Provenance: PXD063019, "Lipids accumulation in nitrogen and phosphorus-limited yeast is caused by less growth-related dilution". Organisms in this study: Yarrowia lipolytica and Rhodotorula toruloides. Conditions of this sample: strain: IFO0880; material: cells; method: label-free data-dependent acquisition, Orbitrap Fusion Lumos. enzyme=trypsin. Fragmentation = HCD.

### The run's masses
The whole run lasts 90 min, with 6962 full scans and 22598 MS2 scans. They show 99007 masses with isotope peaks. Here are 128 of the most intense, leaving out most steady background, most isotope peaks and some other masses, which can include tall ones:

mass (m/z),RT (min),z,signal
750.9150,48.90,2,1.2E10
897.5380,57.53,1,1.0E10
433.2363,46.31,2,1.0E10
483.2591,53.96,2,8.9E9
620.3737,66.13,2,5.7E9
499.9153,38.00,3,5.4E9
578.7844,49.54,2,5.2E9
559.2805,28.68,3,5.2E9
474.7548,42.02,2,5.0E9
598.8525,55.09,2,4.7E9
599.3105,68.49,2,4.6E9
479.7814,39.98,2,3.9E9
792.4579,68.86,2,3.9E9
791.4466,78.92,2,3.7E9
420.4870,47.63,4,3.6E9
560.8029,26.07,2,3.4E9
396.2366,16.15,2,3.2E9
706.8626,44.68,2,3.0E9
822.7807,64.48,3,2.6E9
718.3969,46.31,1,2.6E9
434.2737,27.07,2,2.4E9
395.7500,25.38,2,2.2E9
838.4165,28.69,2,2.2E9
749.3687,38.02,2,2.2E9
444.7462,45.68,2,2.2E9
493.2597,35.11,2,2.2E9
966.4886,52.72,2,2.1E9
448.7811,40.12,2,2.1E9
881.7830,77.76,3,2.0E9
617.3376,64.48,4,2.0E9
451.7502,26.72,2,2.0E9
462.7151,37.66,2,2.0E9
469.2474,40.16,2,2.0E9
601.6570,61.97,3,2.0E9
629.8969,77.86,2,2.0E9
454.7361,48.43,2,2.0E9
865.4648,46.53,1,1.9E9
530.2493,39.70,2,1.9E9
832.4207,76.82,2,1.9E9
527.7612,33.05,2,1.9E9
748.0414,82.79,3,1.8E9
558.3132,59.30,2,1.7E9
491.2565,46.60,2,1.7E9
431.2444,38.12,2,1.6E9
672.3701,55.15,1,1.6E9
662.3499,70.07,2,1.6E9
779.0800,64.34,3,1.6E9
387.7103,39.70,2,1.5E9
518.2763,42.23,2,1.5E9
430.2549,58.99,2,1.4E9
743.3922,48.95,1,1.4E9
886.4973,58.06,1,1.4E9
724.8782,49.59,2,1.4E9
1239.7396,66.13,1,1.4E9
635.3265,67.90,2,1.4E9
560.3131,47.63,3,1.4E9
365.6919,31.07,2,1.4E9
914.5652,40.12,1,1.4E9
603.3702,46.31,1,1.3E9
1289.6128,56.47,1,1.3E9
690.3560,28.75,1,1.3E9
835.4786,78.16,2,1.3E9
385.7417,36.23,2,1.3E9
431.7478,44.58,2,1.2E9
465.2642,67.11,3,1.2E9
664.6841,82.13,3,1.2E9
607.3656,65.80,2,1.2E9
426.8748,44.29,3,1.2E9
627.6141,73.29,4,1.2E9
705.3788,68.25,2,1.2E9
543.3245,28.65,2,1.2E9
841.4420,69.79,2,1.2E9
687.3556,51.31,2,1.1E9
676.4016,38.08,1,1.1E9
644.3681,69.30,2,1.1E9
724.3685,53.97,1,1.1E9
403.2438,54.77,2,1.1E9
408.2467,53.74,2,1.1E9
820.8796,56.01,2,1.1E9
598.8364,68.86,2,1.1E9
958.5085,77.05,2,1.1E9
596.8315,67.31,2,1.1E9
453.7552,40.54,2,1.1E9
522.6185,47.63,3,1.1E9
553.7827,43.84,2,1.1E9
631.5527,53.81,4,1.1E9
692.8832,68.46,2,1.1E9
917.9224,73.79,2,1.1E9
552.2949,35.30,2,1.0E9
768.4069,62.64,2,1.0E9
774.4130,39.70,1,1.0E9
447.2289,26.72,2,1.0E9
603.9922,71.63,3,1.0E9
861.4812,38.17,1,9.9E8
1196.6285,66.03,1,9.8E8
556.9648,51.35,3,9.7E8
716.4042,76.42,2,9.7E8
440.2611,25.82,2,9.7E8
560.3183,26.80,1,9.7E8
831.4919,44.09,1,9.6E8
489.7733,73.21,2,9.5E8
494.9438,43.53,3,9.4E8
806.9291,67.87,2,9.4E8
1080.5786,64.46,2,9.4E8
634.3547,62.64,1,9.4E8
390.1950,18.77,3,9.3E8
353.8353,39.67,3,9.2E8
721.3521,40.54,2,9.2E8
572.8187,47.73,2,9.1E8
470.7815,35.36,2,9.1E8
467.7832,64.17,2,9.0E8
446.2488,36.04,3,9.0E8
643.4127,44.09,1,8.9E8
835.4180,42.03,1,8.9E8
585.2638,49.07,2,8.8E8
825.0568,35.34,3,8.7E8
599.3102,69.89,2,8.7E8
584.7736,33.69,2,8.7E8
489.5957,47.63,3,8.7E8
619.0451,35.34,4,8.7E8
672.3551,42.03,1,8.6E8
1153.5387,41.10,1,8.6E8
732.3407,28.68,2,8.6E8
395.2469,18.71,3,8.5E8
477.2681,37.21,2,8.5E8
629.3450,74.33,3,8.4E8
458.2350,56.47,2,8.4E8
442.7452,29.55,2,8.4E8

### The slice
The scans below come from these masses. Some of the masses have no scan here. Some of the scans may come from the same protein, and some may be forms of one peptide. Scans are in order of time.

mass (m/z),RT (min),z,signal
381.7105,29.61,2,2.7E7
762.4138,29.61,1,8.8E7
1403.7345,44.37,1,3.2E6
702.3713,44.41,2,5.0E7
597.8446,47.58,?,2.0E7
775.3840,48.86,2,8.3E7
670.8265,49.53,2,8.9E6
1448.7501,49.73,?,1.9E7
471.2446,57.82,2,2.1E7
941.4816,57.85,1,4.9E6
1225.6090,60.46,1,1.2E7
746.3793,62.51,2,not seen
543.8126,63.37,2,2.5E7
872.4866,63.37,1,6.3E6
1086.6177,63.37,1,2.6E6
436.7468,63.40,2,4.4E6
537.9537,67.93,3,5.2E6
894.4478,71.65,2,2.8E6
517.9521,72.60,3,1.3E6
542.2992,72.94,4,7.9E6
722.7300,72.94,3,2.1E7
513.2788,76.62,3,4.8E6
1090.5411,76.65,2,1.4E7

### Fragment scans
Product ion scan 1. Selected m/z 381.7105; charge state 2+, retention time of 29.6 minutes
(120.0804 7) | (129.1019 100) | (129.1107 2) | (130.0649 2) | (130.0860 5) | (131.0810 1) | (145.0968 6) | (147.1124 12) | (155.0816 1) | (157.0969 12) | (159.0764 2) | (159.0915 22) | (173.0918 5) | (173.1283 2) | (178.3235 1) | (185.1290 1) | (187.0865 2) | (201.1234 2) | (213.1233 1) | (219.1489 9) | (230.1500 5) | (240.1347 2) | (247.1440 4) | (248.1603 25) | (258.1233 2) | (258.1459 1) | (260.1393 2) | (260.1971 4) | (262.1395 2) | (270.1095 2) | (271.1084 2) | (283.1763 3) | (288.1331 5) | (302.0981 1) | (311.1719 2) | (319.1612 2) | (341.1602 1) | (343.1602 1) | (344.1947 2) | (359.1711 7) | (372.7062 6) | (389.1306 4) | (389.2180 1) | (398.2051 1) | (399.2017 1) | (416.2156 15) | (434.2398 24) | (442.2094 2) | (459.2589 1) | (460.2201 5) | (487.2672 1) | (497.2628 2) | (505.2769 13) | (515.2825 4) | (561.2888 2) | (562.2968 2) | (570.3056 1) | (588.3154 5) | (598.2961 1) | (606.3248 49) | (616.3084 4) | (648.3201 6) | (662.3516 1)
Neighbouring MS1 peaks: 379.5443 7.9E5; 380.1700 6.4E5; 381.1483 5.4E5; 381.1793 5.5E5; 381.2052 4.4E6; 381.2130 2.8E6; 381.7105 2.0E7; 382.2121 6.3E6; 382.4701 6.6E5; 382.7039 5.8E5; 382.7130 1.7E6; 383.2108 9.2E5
Labelled peaks: 129.1019 a2; 130.0860 y1-NH3; 145.0968 int. TA-CO; 147.1124 y1; 155.0816 int. TA-H2O; 157.0969 b2; 159.0915 Imm-W; 173.0918 int. TA; 173.1283 int. VT-CO; 201.1234 int. VT; 230.1500 a3; 240.1347 b3-H2O; 248.1603 y2; 258.1233 int. AW; 258.1459 b3; 260.1393 int. WT-CO; 288.1331 int. WT; 311.1719 b4-H2O; 341.1602 int. TAW-H2O; 344.1947 y6-H2O^2; 359.1711 int. TAW; 372.7062 precursor-H2O^2; 434.2398 y3; 460.2201 int. TAWT; 487.2672 y4-H2O; 505.2769 y4; 588.3154 y5-H2O; 598.2961 b6-H2O; 606.3248 y5; 616.3084 b6
Leading candidate: GVTAWTK (85%)
Protein: proteasome endopeptidase complex (AAT19DRAFT_16728, A0A2T0A456)
Likely co-fragmented peptide: VFVPGDK/2 at m/z 381.21, with 247.1440 b2; 262.1395 y2; 319.1612 y3; 416.2156 y4; 515.2825 y5; 662.3516 y6

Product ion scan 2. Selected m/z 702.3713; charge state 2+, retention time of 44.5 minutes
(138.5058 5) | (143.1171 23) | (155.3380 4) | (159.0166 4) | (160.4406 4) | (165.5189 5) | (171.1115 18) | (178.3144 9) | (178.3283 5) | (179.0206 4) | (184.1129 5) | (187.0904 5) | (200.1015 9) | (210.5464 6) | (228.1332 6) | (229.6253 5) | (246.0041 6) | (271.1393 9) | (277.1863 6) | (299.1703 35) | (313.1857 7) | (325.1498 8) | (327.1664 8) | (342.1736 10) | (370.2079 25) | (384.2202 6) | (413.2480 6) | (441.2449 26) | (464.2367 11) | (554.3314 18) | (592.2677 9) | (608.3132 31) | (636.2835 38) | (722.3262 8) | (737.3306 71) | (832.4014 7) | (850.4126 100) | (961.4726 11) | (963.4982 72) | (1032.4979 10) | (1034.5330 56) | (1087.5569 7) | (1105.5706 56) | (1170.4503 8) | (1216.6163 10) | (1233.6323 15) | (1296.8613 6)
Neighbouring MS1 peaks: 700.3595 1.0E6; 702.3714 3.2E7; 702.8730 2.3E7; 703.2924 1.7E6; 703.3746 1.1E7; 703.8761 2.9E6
Labelled peaks: 143.1171 a2; 171.1115 b2; 200.1015 int. QA; 228.1332 int. VQ; 271.1393 int. QAA; 299.1703 b3; 370.2079 b4; 413.2480 a5; 441.2449 b5; 464.2367 y4; 554.3314 b6; 608.3132 y12-H2O^2; 636.2835 y6; 737.3306 y7; 832.4014 y8-H2O; 850.4126 y8; 963.4982 y9; 1034.5330 y10; 1087.5569 y11-H2O; 1105.5706 y11; 1216.6163 y12-NH3; 1233.6323 y12
Leading candidate: AVQAAILTGDTSEK (99%)
Protein: Heat shock protein 70 family (AAT19DRAFT_9983, A0A2T0A1H5)

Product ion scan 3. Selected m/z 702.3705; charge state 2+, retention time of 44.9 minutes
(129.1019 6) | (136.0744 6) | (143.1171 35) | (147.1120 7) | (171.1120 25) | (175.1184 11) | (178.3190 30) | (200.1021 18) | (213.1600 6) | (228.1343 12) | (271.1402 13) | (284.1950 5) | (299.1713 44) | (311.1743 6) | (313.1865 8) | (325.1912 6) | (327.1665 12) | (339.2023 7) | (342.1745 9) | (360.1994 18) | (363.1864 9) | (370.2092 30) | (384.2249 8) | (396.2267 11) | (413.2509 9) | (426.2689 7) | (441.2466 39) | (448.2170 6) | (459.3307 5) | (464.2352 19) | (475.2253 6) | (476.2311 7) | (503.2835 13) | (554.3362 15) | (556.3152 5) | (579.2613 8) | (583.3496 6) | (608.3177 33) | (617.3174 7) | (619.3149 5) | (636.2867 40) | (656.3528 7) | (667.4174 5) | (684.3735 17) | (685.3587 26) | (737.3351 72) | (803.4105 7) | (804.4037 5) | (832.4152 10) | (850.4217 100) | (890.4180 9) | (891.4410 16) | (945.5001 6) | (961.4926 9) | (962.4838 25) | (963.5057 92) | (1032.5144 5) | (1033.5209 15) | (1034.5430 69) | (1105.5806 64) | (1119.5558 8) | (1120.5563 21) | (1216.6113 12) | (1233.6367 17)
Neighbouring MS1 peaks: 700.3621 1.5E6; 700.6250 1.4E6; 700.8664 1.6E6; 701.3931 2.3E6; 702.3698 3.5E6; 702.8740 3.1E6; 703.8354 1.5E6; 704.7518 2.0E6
The same precursor as scan 2 and at about the same time. Shared peaks include that scan's y4, y6, y7, y8, y9, y10, y11 and y12.
Labelled peaks: 129.1019 y1-H2O; 143.1171 a2; 147.1120 y1; 171.1120 b2; 200.1021 int. QA; 228.1343 int. VQ; 271.1402 int. QAA; 299.1713 b3; 363.1864 y3; 370.2092 b4; 384.2249 int. QAAI; 413.2509 a5; 441.2466 b5; 464.2352 y4; 554.3362 b6; 579.2613 y5; 608.3177 y12-H2O^2; 617.3174 y12^2; 636.2867 y6; 667.4174 b7; 737.3351 y7; 832.4152 y8-H2O; 850.4217 y8; 945.5001 y9-H2O; 963.5057 y9; 1034.5430 y10; 1105.5806 y11; 1216.6113 y12-NH3; 1233.6367 y12
Leading candidate: AVQAAILTGDTSEK (99%)
Protein: Heat shock protein 70 family (AAT19DRAFT_9983, A0A2T0A1H5)

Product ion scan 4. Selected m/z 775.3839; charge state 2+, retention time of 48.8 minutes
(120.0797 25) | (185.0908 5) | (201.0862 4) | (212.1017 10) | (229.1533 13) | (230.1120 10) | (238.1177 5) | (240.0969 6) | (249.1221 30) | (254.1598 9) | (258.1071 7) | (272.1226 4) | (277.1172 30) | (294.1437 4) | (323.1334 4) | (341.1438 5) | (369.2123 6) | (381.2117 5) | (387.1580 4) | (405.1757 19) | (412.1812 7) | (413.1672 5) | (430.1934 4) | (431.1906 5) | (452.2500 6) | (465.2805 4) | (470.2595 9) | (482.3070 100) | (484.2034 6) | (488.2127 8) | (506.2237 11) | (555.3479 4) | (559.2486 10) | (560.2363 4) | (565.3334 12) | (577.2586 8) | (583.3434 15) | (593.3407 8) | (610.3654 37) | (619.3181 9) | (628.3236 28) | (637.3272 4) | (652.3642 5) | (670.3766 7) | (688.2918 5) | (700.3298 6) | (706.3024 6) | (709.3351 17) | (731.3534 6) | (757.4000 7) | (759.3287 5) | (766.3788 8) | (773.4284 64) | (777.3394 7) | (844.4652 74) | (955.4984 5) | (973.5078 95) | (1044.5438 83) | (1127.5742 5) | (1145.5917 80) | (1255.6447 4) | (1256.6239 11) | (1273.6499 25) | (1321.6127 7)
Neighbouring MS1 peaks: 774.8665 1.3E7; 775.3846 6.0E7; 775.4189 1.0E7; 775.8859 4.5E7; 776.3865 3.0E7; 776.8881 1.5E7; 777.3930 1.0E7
Labelled peaks: 120.0797 Imm-F; 201.0862 int. AE; 212.1017 int. QT-H2O; 229.1533 y2; 230.1120 int. QT; 240.0969 int. EQ-H2O; 249.1221 a2; 254.1598 int. PR; 258.1071 int. EQ; 272.1226 int. AEA; 277.1172 b2; 405.1757 b3; 430.1934 int. EQTA; 465.2805 y4-NH3; 482.3070 y4; 488.2127 b4-H2O; 506.2237 b4; 559.2486 b5-H2O; 560.2363 b5-NH3; 577.2586 b5; 593.3407 y5-NH3; 610.3654 y5; 628.3236 y11-H2O^2; 637.3272 y11^2; 688.2918 b6-H2O; 706.3024 b6; 759.3287 b7-H2O; 766.3788 precursor-H2O^2; 773.4284 y6; 777.3394 b7; 844.4652 y7; 955.4984 y8-H2O; 973.5078 y8; 1044.5438 y9; 1127.5742 y10-H2O; 1145.5917 y10; 1255.6447 y11-H2O; 1256.6239 y11-NH3; 1273.6499 y11; 1321.6127 b11
Leading candidate: FEQTAEAYQPRPL (99%)
Protein: Zinc finger CHCC-type domain-containing protein (AAT19DRAFT_12543, A0A2T0AGK6)

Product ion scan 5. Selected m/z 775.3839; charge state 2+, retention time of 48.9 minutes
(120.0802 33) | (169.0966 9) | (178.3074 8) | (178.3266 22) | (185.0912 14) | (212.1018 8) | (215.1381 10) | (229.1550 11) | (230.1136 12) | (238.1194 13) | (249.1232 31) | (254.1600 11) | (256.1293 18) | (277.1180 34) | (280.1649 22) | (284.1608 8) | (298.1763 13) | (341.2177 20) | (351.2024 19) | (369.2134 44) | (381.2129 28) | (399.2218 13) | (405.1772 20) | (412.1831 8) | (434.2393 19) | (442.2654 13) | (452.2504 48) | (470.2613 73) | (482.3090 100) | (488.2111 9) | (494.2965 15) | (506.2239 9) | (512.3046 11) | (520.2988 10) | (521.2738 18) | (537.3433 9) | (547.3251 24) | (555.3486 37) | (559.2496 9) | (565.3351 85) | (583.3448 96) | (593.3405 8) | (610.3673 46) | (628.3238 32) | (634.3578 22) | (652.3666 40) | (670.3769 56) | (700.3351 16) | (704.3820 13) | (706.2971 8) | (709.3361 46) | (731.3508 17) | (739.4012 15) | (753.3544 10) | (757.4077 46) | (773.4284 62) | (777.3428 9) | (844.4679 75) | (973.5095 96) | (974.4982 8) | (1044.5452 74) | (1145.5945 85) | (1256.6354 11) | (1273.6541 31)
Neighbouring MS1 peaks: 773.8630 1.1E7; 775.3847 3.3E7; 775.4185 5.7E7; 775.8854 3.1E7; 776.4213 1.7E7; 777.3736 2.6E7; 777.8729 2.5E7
The same precursor as scan 4 and at about the same time. The peaks in common include scan 4's y4, y5, y6, y7, y8, y9, y10 and y11.
Labelled peaks: 120.0802 Imm-F; 212.1018 int. QT-H2O; 229.1550 y2; 230.1136 int. QT; 249.1232 a2; 254.1600 int. PR; 277.1180 b2; 405.1772 b3; 482.3090 y4; 488.2111 b4-H2O; 506.2239 b4; 559.2496 b5-H2O; 593.3405 y5-NH3; 610.3673 y5; 628.3238 y11-H2O^2; 773.4284 y6; 777.3428 b7; 844.4679 y7; 973.5095 y8; 1044.5452 y9; 1145.5945 y10; 1256.6354 y11-NH3; 1273.6541 y11
Leading candidate: FEQTAEAYQPRPL (99%)
Protein: Zinc finger CHCC-type domain-containing protein (AAT19DRAFT_12543, A0A2T0AGK6)

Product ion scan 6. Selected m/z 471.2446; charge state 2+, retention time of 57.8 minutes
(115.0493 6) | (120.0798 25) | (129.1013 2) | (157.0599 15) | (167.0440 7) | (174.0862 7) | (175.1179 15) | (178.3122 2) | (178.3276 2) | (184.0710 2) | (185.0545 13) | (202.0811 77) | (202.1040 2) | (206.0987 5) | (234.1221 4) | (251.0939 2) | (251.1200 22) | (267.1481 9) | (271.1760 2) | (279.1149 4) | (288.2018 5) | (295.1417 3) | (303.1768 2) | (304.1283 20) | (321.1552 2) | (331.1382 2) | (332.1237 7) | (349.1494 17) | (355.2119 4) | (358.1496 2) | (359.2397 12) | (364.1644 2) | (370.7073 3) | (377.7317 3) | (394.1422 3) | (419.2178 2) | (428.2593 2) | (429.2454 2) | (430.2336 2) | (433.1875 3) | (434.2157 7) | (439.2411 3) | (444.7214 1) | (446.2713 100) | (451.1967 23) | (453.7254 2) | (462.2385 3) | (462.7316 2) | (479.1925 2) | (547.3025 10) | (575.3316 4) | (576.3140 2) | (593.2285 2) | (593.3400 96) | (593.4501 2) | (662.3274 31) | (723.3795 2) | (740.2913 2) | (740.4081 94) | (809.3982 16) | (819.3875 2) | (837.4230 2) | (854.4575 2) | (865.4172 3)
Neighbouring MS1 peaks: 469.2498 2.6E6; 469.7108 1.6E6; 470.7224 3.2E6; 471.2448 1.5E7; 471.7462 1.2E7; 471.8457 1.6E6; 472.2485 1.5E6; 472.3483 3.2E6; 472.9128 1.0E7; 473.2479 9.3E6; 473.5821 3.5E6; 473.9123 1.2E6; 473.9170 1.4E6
Labelled peaks: 120.0798 Imm-F; 174.0862 a2; 175.1179 y1; 184.0710 b2-H2O; 185.0545 b2-NH3; 202.0811 b2; 267.1481 int. FF-CO; 271.1760 y2-NH3; 288.2018 y2; 295.1417 int. FF; 321.1552 a3; 331.1382 b3-H2O; 332.1237 b3-NH3; 349.1494 b3; 359.2397 y3; 370.7073 y6^2; 419.2178 y7-NH3^2; 428.2593 y4-H2O; 429.2454 y4-NH3; 446.2713 y4; 462.2385 precursor-H2O^2; 462.7316 precursor-NH3^2; 479.1925 b4-NH3; 575.3316 y5-H2O; 576.3140 y5-NH3; 593.3400 y5; 723.3795 y6-NH3; 740.4081 y6; 837.4230 y7-NH3; 854.4575 y7
Leading candidate: SNFFSAIR (99%)
Protein: Structural maintenance of chromosomes protein (AAT19DRAFT_14182, A0A2T0AAX7)
Likely co-fragmented peptide: MFDIMQR/2 at m/z 470.72, with 279.1149 b2; 303.1768 y2; 394.1422 b3; 434.2157 y3; 547.3025 y4; 662.3274 y5; 809.3982 y6

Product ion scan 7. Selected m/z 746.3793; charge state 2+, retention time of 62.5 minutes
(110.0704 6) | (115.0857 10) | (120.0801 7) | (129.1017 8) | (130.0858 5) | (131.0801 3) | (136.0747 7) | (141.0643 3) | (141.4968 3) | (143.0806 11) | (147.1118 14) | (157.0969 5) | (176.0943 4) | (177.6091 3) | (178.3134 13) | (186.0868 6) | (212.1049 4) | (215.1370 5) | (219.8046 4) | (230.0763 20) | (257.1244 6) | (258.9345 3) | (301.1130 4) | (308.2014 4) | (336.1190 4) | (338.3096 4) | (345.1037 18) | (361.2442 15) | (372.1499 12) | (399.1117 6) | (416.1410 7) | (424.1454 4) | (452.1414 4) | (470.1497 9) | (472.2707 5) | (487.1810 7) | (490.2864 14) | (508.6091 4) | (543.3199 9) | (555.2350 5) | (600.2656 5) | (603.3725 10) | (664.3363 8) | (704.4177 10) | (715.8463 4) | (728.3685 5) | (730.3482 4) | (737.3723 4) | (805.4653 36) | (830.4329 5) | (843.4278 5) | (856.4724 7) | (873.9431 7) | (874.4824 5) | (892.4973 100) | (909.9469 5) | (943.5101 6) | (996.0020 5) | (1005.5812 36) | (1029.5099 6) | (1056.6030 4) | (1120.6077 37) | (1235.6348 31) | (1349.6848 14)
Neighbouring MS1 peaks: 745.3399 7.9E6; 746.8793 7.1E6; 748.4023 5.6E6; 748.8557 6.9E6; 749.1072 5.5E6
Labelled peaks: 115.0857 a2; 129.1017 y1-H2O; 130.0858 y1-NH3; 143.0806 b2; 147.1118 y1; 186.0868 int. AN; 215.1370 int. TL; 230.0763 int. ND; 257.1244 b3; 301.1130 int. AND; 345.1037 int. NDD; 361.2442 y3; 372.1499 b4; 416.1410 int. ANDD; 470.1497 b5-NH3; 472.2707 y4-H2O; 487.1810 b5; 490.2864 y4; 600.2656 b6; 603.3725 y5; 704.4177 y6; 737.3723 precursor-H2O^2; 805.4653 y7; 874.4824 y8-H2O; 892.4973 y8; 1005.5812 y9; 1120.6077 y10; 1235.6348 y11; 1349.6848 y12
Leading candidate: AANDDLSTTLETLK (99%)
Protein: Phosphoglycolate phosphatase (AAT19DRAFT_12038, A0A2T0AF37)

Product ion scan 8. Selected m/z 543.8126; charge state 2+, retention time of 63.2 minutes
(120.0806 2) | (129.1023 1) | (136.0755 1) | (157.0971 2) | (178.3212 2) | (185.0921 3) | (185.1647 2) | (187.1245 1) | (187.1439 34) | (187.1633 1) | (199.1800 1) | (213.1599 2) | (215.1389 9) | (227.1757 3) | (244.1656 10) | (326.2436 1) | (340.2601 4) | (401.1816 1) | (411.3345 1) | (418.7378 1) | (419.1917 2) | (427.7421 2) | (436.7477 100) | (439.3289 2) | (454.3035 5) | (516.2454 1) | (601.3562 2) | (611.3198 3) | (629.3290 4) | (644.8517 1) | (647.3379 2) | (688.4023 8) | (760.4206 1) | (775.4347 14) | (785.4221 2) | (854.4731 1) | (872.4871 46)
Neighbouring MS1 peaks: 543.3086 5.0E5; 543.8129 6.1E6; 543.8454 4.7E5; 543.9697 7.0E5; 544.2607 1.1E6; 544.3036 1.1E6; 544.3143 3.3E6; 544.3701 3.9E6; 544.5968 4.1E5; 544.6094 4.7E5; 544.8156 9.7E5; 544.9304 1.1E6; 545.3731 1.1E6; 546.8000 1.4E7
Labelled peaks: 120.0806 Imm-F; 129.1023 y1-H2O; 157.0971 int. PS-CO; 185.0921 int. PS; 187.1439 a2; 215.1389 b2; 244.1656 y2; 419.1917 int. PSSF; 427.7421 y8-H2O^2; 436.7477 y8^2; 454.3035 y4; 516.2454 int. PSSFP; 629.3290 int. PSSFPL; 688.4023 y6; 775.4347 y7; 854.4731 y8-H2O; 872.4871 y8
Leading candidate: TLPSSFPLPK (95%)
Protein: U3 small nucleolar RNA-associated protein 4 (FGENESH: predicted gene_1.695, A0A0K3C5A3)

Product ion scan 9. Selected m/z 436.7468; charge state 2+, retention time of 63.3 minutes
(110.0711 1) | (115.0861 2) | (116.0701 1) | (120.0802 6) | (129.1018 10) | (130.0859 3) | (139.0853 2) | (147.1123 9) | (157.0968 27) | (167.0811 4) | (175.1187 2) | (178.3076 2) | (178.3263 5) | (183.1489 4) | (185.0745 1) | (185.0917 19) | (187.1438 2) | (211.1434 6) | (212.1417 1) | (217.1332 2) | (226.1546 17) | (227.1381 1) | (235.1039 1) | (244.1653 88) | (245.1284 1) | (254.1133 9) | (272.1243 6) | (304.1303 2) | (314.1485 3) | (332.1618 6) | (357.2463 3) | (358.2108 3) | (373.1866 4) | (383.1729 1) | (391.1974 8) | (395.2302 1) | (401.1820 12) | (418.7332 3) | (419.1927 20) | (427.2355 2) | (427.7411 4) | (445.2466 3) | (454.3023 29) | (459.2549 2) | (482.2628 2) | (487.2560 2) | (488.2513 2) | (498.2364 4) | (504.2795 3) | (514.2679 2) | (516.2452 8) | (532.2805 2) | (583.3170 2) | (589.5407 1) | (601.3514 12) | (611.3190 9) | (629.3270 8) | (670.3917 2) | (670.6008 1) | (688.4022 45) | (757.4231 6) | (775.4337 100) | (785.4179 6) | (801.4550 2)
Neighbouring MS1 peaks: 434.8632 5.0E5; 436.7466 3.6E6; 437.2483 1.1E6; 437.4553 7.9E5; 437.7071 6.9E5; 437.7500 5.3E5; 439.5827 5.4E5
Compared with scan 8, the neutral mass is about 214.13 Da lighter. Recurring here: that scan's y2, y4, y6 and y7.
Labelled peaks: 120.0802 Imm-F; 129.1018 y1-H2O; 130.0859 y1-NH3; 147.1123 y1; 157.0968 a2; 167.0811 b2-H2O; 183.1489 int. PL-CO; 185.0917 b2; 211.1434 int. PL; 217.1332 int. FP-CO; 226.1546 y2-H2O; 227.1381 y2-NH3; 244.1653 y2; 245.1284 int. FP; 254.1133 b3-H2O; 272.1243 b3; 314.1485 int. SFP-H2O; 332.1618 int. SFP; 357.2463 y3; 358.2108 int. FPL; 391.1974 a4; 401.1820 b4-H2O; 419.1927 b4; 427.7411 precursor-H2O^2; 445.2466 int. SFPL; 454.3023 y4; 488.2513 a5; 498.2364 b5-H2O; 516.2452 b5; 611.3190 b6-H2O; 629.3270 b6; 670.3917 y6-H2O; 688.4022 y6; 757.4231 y7-H2O; 775.4337 y7
Leading candidate: PSSFPLPK (99%)
Protein: U3 small nucleolar RNA-associated protein 4 (FGENESH: predicted gene_1.695, A0A0K3C5A3)

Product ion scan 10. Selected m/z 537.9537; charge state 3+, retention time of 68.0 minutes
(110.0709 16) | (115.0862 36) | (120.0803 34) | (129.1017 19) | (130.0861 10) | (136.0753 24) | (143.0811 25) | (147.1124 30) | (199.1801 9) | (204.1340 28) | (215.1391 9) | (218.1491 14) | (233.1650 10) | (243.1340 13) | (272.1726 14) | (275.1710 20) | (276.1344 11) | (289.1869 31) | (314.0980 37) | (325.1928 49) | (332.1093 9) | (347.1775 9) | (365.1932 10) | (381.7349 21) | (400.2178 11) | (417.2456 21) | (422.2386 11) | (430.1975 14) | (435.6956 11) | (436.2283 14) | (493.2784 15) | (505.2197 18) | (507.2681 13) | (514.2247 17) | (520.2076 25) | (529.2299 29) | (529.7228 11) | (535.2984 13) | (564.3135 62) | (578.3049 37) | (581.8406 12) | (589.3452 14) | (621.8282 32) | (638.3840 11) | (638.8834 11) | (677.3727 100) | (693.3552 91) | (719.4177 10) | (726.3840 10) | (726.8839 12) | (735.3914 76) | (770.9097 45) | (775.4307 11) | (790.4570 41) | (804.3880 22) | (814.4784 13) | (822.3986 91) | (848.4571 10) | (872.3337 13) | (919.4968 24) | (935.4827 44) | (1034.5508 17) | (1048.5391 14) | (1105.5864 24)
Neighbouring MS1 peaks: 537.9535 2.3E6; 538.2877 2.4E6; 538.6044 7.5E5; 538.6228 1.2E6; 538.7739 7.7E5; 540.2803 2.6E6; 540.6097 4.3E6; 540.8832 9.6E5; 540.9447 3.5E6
Labelled peaks: 110.0709 Imm-H; 115.0862 a2; 120.0803 Imm-F; 129.1017 y1-H2O; 130.0861 y1-NH3; 143.0811 b2; 147.1124 y1; 215.1391 int. LE-CO; 218.1491 y2; 243.1340 int. LE; 276.1344 int. FQ; 289.1869 y3; 347.1775 y6^2; 365.1932 int. NLH; 400.2178 y4-NH3; 417.2456 y4; 436.2283 int. ANLH; 507.2681 b5; 564.3135 y5; 578.3049 b6; 621.8282 y11^2; 677.3727 b7; 693.3552 y6; 726.3840 y13-H2O^2; 726.8839 y13-NH3^2; 735.3914 y13^2; 770.9097 y14^2; 790.4570 b8; 804.3880 y7-H2O; 822.3986 y7; 919.4968 b9; 935.4827 y8; 1034.5508 y9; 1048.5391 b10; 1105.5864 y10
Leading candidate: AANLHAVLEEFQAAK (99%)
Protein: Phosphoglycolate phosphatase (AAT19DRAFT_12038, A0A2T0AF37)

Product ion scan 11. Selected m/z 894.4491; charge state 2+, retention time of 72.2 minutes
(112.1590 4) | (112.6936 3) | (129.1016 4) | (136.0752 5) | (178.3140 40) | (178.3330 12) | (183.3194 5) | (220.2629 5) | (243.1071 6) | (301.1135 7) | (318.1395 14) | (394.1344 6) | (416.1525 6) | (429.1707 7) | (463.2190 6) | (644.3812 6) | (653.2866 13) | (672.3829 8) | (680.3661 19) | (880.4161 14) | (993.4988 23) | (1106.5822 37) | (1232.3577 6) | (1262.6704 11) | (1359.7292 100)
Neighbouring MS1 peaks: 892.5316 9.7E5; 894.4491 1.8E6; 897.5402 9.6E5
Labelled peaks: 136.0752 Imm-Y; 243.1071 int. NQ; 301.1135 b3; 429.1707 b4; 653.2866 y5; 680.3661 y12^2; 880.4161 y7; 993.4988 y8; 1106.5822 y9; 1262.6704 y11; 1359.7292 y12
Leading candidate: ADNQPGVLIQVYEGER (90%)
Protein: Heat shock protein 70 family (AAT19DRAFT_9983, A0A2T0A1H5)

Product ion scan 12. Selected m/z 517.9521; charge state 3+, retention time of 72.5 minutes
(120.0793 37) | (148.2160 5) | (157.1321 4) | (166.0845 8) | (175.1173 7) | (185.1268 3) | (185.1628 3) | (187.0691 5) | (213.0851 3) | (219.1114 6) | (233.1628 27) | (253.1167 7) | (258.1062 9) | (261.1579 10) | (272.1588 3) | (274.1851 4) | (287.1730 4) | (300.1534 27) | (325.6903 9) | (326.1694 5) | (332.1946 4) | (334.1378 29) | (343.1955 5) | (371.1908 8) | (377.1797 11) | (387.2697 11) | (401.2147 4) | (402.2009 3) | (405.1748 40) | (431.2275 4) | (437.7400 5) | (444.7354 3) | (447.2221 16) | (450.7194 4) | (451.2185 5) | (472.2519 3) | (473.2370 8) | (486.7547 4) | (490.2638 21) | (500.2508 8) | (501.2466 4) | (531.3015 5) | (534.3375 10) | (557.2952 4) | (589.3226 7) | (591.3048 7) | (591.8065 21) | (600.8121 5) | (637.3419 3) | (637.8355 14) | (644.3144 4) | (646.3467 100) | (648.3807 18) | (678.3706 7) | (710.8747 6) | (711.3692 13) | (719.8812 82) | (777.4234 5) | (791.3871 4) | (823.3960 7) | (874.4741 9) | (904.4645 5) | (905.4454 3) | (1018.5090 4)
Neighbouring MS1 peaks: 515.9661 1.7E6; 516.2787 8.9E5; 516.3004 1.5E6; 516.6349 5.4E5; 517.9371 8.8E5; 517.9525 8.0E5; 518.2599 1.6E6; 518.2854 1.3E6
Labelled peaks: 120.0793 Imm-F; 175.1173 y1; 233.1628 a2; 261.1579 b2; 274.1851 y2; 387.2697 y3; 437.7400 y7^2; 501.2466 b8-NH3^2; 531.3015 b4; 534.3375 y4; 589.3226 y9^2; 637.3419 y10-H2O^2; 637.8355 y10-NH3^2; 646.3467 y10^2; 648.3807 y5; 678.3706 b5; 710.8747 y11-H2O^2; 711.3692 y11-NH3^2; 719.8812 y11^2; 777.4234 y6; 874.4741 y7; 904.4645 b7; 1018.5090 b8
Leading candidate: LFNRFPENFLVR (99%)
Protein: RHTO0S06e09208g1_1 (RHTO0S_06e09208g, A0A061AWP1)

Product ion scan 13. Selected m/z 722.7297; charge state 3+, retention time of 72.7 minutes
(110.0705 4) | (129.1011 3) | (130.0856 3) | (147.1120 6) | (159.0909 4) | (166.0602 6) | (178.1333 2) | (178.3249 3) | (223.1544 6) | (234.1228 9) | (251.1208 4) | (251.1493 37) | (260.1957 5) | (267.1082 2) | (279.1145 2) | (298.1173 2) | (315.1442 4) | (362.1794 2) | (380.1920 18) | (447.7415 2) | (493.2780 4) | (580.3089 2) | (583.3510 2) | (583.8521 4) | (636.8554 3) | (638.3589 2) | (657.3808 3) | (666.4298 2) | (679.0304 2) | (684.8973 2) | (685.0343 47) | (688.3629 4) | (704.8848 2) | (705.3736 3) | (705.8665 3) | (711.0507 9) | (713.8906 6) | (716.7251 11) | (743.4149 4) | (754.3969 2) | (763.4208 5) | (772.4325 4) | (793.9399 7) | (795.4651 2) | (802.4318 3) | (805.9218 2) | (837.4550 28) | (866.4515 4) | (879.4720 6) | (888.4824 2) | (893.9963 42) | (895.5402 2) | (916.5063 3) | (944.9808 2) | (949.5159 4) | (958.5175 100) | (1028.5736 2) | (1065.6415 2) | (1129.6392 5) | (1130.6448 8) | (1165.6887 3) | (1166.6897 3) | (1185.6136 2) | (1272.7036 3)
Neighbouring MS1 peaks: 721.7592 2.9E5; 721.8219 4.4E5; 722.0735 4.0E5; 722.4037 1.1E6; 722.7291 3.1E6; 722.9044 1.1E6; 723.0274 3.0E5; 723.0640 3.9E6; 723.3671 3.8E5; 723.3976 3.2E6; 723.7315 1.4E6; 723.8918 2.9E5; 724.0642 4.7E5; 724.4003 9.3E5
Labelled peaks: 110.0705 Imm-H; 129.1011 y1-H2O; 130.0856 y1-NH3; 147.1120 y1; 223.1544 a2; 251.1493 b2; 260.1957 y2; 267.1082 int. HE; 362.1794 b3-H2O; 380.1920 b3; 447.7415 b8^2; 493.2780 b4; 580.3089 b5; 636.8554 y12^2; 685.0343 y19^3; 716.7251 precursor-H2O^3; 743.4149 y14^2; 763.4208 b15-H2O^2; 772.4325 b15^2; 793.9399 y15^2; 837.4550 y16^2; 866.4515 y8; 879.4720 b17-H2O^2; 888.4824 b17^2; 893.9963 y17^2; 944.9808 b18-H2O^2; 949.5159 y18-H2O^2; 958.5175 y18^2; 1272.7036 y12
Leading candidate: LHELSTGRPPLVATAMTMLK (99%)
Protein: proteasome endopeptidase complex (AAT19DRAFT_16728, A0A2T0A456)

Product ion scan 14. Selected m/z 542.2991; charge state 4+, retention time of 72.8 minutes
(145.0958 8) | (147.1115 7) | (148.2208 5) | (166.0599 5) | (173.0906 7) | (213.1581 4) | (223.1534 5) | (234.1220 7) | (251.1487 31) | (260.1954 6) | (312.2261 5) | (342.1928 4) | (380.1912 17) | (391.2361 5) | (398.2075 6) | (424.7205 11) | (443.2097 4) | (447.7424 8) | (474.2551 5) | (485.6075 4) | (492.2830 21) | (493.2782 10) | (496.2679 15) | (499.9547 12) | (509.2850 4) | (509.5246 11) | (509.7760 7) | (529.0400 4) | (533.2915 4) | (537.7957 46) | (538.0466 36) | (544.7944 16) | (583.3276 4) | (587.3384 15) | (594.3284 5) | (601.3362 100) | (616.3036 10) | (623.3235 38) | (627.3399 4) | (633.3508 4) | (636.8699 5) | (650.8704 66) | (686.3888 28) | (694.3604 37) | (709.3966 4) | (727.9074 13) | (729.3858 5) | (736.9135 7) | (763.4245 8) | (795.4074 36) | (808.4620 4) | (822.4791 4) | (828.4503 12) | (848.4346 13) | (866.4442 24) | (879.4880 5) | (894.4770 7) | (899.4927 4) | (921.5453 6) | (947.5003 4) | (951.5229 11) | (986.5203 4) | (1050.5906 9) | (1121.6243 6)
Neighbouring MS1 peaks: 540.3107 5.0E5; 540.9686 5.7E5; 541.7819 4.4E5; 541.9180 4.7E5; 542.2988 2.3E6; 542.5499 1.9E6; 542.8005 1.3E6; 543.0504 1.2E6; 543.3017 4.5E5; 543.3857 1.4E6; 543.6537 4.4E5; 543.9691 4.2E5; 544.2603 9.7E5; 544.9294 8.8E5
Same neutral mass as scan 13, at another charge and at about the same time. Recurring here: scan 13's b2, b3, b4, b8^2, y1, y2 and y8.
Labelled peaks: 145.0958 int. AT-CO; 147.1115 y1; 173.0906 int. AT; 213.1581 int. LV; 223.1534 a2; 251.1487 b2; 260.1954 y2; 380.1912 b3; 391.2361 y3; 398.2075 y7^2; 424.7205 y8-H2O^2; 447.7424 b8^2; 474.2551 y9-H2O^2; 492.2830 y4; 493.2782 b4; 496.2679 b9^2; 537.7957 precursor-H2O^4; 538.0466 precursor-NH3^4; 544.7944 b10^2; 601.3362 b11^2; 623.3235 y5; 650.8704 b12^2; 686.3888 b13^2; 694.3604 y6; 727.9074 b14-H2O^2; 736.9135 b14^2; 763.4245 b15-H2O^2; 795.4074 y7; 828.4503 y16-H2O^2; 848.4346 y8-H2O; 866.4442 y8; 894.4770 b8; 947.5003 y9-H2O
Leading candidate: LHELSTGRPPLVATAMTMLK (99%)
Protein: proteasome endopeptidase complex (AAT19DRAFT_16728, A0A2T0A456)

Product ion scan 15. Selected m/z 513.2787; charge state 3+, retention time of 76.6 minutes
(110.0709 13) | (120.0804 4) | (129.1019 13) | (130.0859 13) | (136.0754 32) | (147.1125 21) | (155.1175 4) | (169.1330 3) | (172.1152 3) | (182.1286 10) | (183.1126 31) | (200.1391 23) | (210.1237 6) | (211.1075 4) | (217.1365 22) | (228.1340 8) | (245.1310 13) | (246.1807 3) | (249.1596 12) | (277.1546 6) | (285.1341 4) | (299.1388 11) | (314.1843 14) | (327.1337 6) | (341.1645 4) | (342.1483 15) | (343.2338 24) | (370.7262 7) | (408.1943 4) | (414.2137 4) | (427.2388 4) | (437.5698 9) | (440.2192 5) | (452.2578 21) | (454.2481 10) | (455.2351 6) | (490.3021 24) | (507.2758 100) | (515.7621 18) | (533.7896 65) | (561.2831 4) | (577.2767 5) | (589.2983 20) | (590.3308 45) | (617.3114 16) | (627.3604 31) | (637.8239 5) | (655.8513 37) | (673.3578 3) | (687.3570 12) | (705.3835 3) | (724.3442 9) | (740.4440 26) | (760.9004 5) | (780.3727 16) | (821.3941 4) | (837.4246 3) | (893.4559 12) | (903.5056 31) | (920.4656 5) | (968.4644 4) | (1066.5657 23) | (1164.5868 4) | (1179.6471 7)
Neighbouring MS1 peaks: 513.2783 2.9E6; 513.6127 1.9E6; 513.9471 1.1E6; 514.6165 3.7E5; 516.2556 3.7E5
Labelled peaks: 110.0709 Imm-H; 120.0804 Imm-F; 129.1019 y1-H2O; 130.0859 y1-NH3; 136.0754 Imm-Y; 147.1125 y1; 200.1391 a2; 210.1237 b2-H2O; 211.1075 b2-NH3; 217.1365 int. ML-CO; 228.1340 b2; 245.1310 int. ML; 246.1807 y2; 249.1596 int. LY-CO; 277.1546 int. LY; 285.1341 int. HF; 299.1388 int. YY-CO; 314.1843 y5^2; 327.1337 int. YY; 341.1645 b3-H2O; 342.1483 b3-NH3; 343.2338 y3; 370.7262 y6^2; 408.1943 int. MLY; 414.2137 int. YLH; 437.5698 y10^3; 440.2192 int. LYY; 452.2578 y7^2; 454.2481 b4-H2O; 455.2351 b4-NH3; 490.3021 y4; 507.2758 precursor-H2O^3; 515.7621 b8-H2O^2; 533.7896 y8^2; 561.2831 int. YLHF; 577.2767 int. YYLH; 589.2983 b9-H2O^2; 590.3308 y9^2; 617.3114 b5-H2O; 627.3604 y5; 637.8239 b10-H2O^2; 655.8513 y10^2; 687.3570 b11-H2O^2; 705.3835 y11^2; 740.4440 y6; 780.3727 b6-H2O; 893.4559 b7-H2O; 903.5056 y7; 1066.5657 y8; 1179.6471 y9
Leading candidate: QVMLYYLHFPVK (99%)
Protein: Uncharacterized protein (FGENESH: predicted gene_13.75, A0A0K3CL62)

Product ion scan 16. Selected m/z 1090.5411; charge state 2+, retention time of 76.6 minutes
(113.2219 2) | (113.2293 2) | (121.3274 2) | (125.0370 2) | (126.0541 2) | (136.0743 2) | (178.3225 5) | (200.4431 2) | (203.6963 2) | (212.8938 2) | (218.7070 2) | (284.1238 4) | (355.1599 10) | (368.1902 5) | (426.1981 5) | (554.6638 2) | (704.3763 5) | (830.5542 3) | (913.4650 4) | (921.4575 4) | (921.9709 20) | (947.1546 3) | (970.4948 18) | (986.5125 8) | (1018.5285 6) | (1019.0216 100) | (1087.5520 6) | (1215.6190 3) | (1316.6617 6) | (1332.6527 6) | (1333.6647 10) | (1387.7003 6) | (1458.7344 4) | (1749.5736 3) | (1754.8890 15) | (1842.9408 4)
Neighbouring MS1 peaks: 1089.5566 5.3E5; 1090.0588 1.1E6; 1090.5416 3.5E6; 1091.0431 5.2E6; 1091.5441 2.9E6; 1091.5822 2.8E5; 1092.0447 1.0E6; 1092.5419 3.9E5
Labelled peaks: 136.0743 Imm-Y; 284.1238 b3; 355.1599 b4; 368.1902 int. APAQ; 426.1981 b5; 913.4650 y16^2; 986.5125 y7; 1087.5520 y8; 1215.6190 y9; 1316.6617 y10; 1387.7003 y11; 1458.7344 y12; 1754.8890 y15
Leading candidate: [Acetyl]-SGPAAPAQAATQTPFYQIYR (90%)
Protein: Transcription initiation factor IIA subunit 2 (FGENESH: predicted gene_10.39, A0A061ADZ3)

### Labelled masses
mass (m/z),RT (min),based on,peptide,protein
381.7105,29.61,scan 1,GVTAWTK,proteasome endopeptidase complex (A0A2T0A456)
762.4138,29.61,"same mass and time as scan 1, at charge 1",GVTAWTK,proteasome endopeptidase complex (A0A2T0A456)
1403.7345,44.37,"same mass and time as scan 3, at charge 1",AVQAAILTGDTSEK,Heat shock protein 70 family (A0A2T0A1H5)
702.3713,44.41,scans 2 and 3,AVQAAILTGDTSEK,Heat shock protein 70 family (A0A2T0A1H5)
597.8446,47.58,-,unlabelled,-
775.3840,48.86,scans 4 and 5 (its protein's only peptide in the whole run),FEQTAEAYQPRPL,Zinc finger CHCC-type domain-containing protein (A0A2T0AGK6) (rests on one peptide)
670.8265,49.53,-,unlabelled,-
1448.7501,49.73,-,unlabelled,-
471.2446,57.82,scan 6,SNFFSAIR,Structural maintenance of chromosomes protein (A0A2T0AAX7)
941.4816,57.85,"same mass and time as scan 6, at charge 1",SNFFSAIR,Structural maintenance of chromosomes protein (A0A2T0AAX7)
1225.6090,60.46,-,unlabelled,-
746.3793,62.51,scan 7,AANDDLSTTLETLK,Phosphoglycolate phosphatase (A0A2T0AF37)
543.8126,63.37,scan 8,TLPSSFPLPK,U3 small nucleolar RNA-associated protein 4 (A0A0K3C5A3)
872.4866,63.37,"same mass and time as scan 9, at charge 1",PSSFPLPK,U3 small nucleolar RNA-associated protein 4 (A0A0K3C5A3)
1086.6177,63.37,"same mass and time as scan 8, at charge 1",TLPSSFPLPK,U3 small nucleolar RNA-associated protein 4 (A0A0K3C5A3)
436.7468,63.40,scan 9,PSSFPLPK,U3 small nucleolar RNA-associated protein 4 (A0A0K3C5A3)
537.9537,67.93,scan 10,AANLHAVLEEFQAAK,Phosphoglycolate phosphatase (A0A2T0AF37)
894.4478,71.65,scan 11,ADNQPGVLIQVYEGER,Heat shock protein 70 family (A0A2T0A1H5)
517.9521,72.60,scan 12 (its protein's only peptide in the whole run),LFNRFPENFLVR,RHTO0S06e09208g1_1 (A0A061AWP1) (rests on one peptide)
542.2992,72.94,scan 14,LHELSTGRPPLVATAMTMLK,proteasome endopeptidase complex (A0A2T0A456)
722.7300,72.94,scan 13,LHELSTGRPPLVATAMTMLK,proteasome endopeptidase complex (A0A2T0A456)
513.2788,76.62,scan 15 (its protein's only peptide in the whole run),QVMLYYLHFPVK,Uncharacterized protein (A0A0K3CL62) (rests on one peptide)
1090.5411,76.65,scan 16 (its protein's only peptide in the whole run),[Acetyl]-SGPAAPAQAATQTPFYQIYR,Transcription initiation factor IIA subunit 2 (A0A061ADZ3) (rests on one peptide)

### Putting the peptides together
- Scans 1, 13 and 14: 2 peptides of proteasome endopeptidase complex (AAT19DRAFT_16728, A0A2T0A456). These scans cover residues 151-170 and 325-331 of its 368 residues.
- Scans 2, 3 and 11: 2 peptides of Heat shock protein 70 family (AAT19DRAFT_9983, A0A2T0A1H5). These scans cover residues 373-386 and 431-446 of its 663 residues.
- Scans 7 and 10: 2 peptides of Phosphoglycolate phosphatase (AAT19DRAFT_12038, A0A2T0AF37). These scans cover residues 161-174 and 279-293 of its 560 residues.
- Scans 8 and 9: 2 peptides of U3 small nucleolar RNA-associated protein 4 (FGENESH: predicted gene_1.695, A0A0K3C5A3). These scans cover residues 108-117 of its 1025 residues.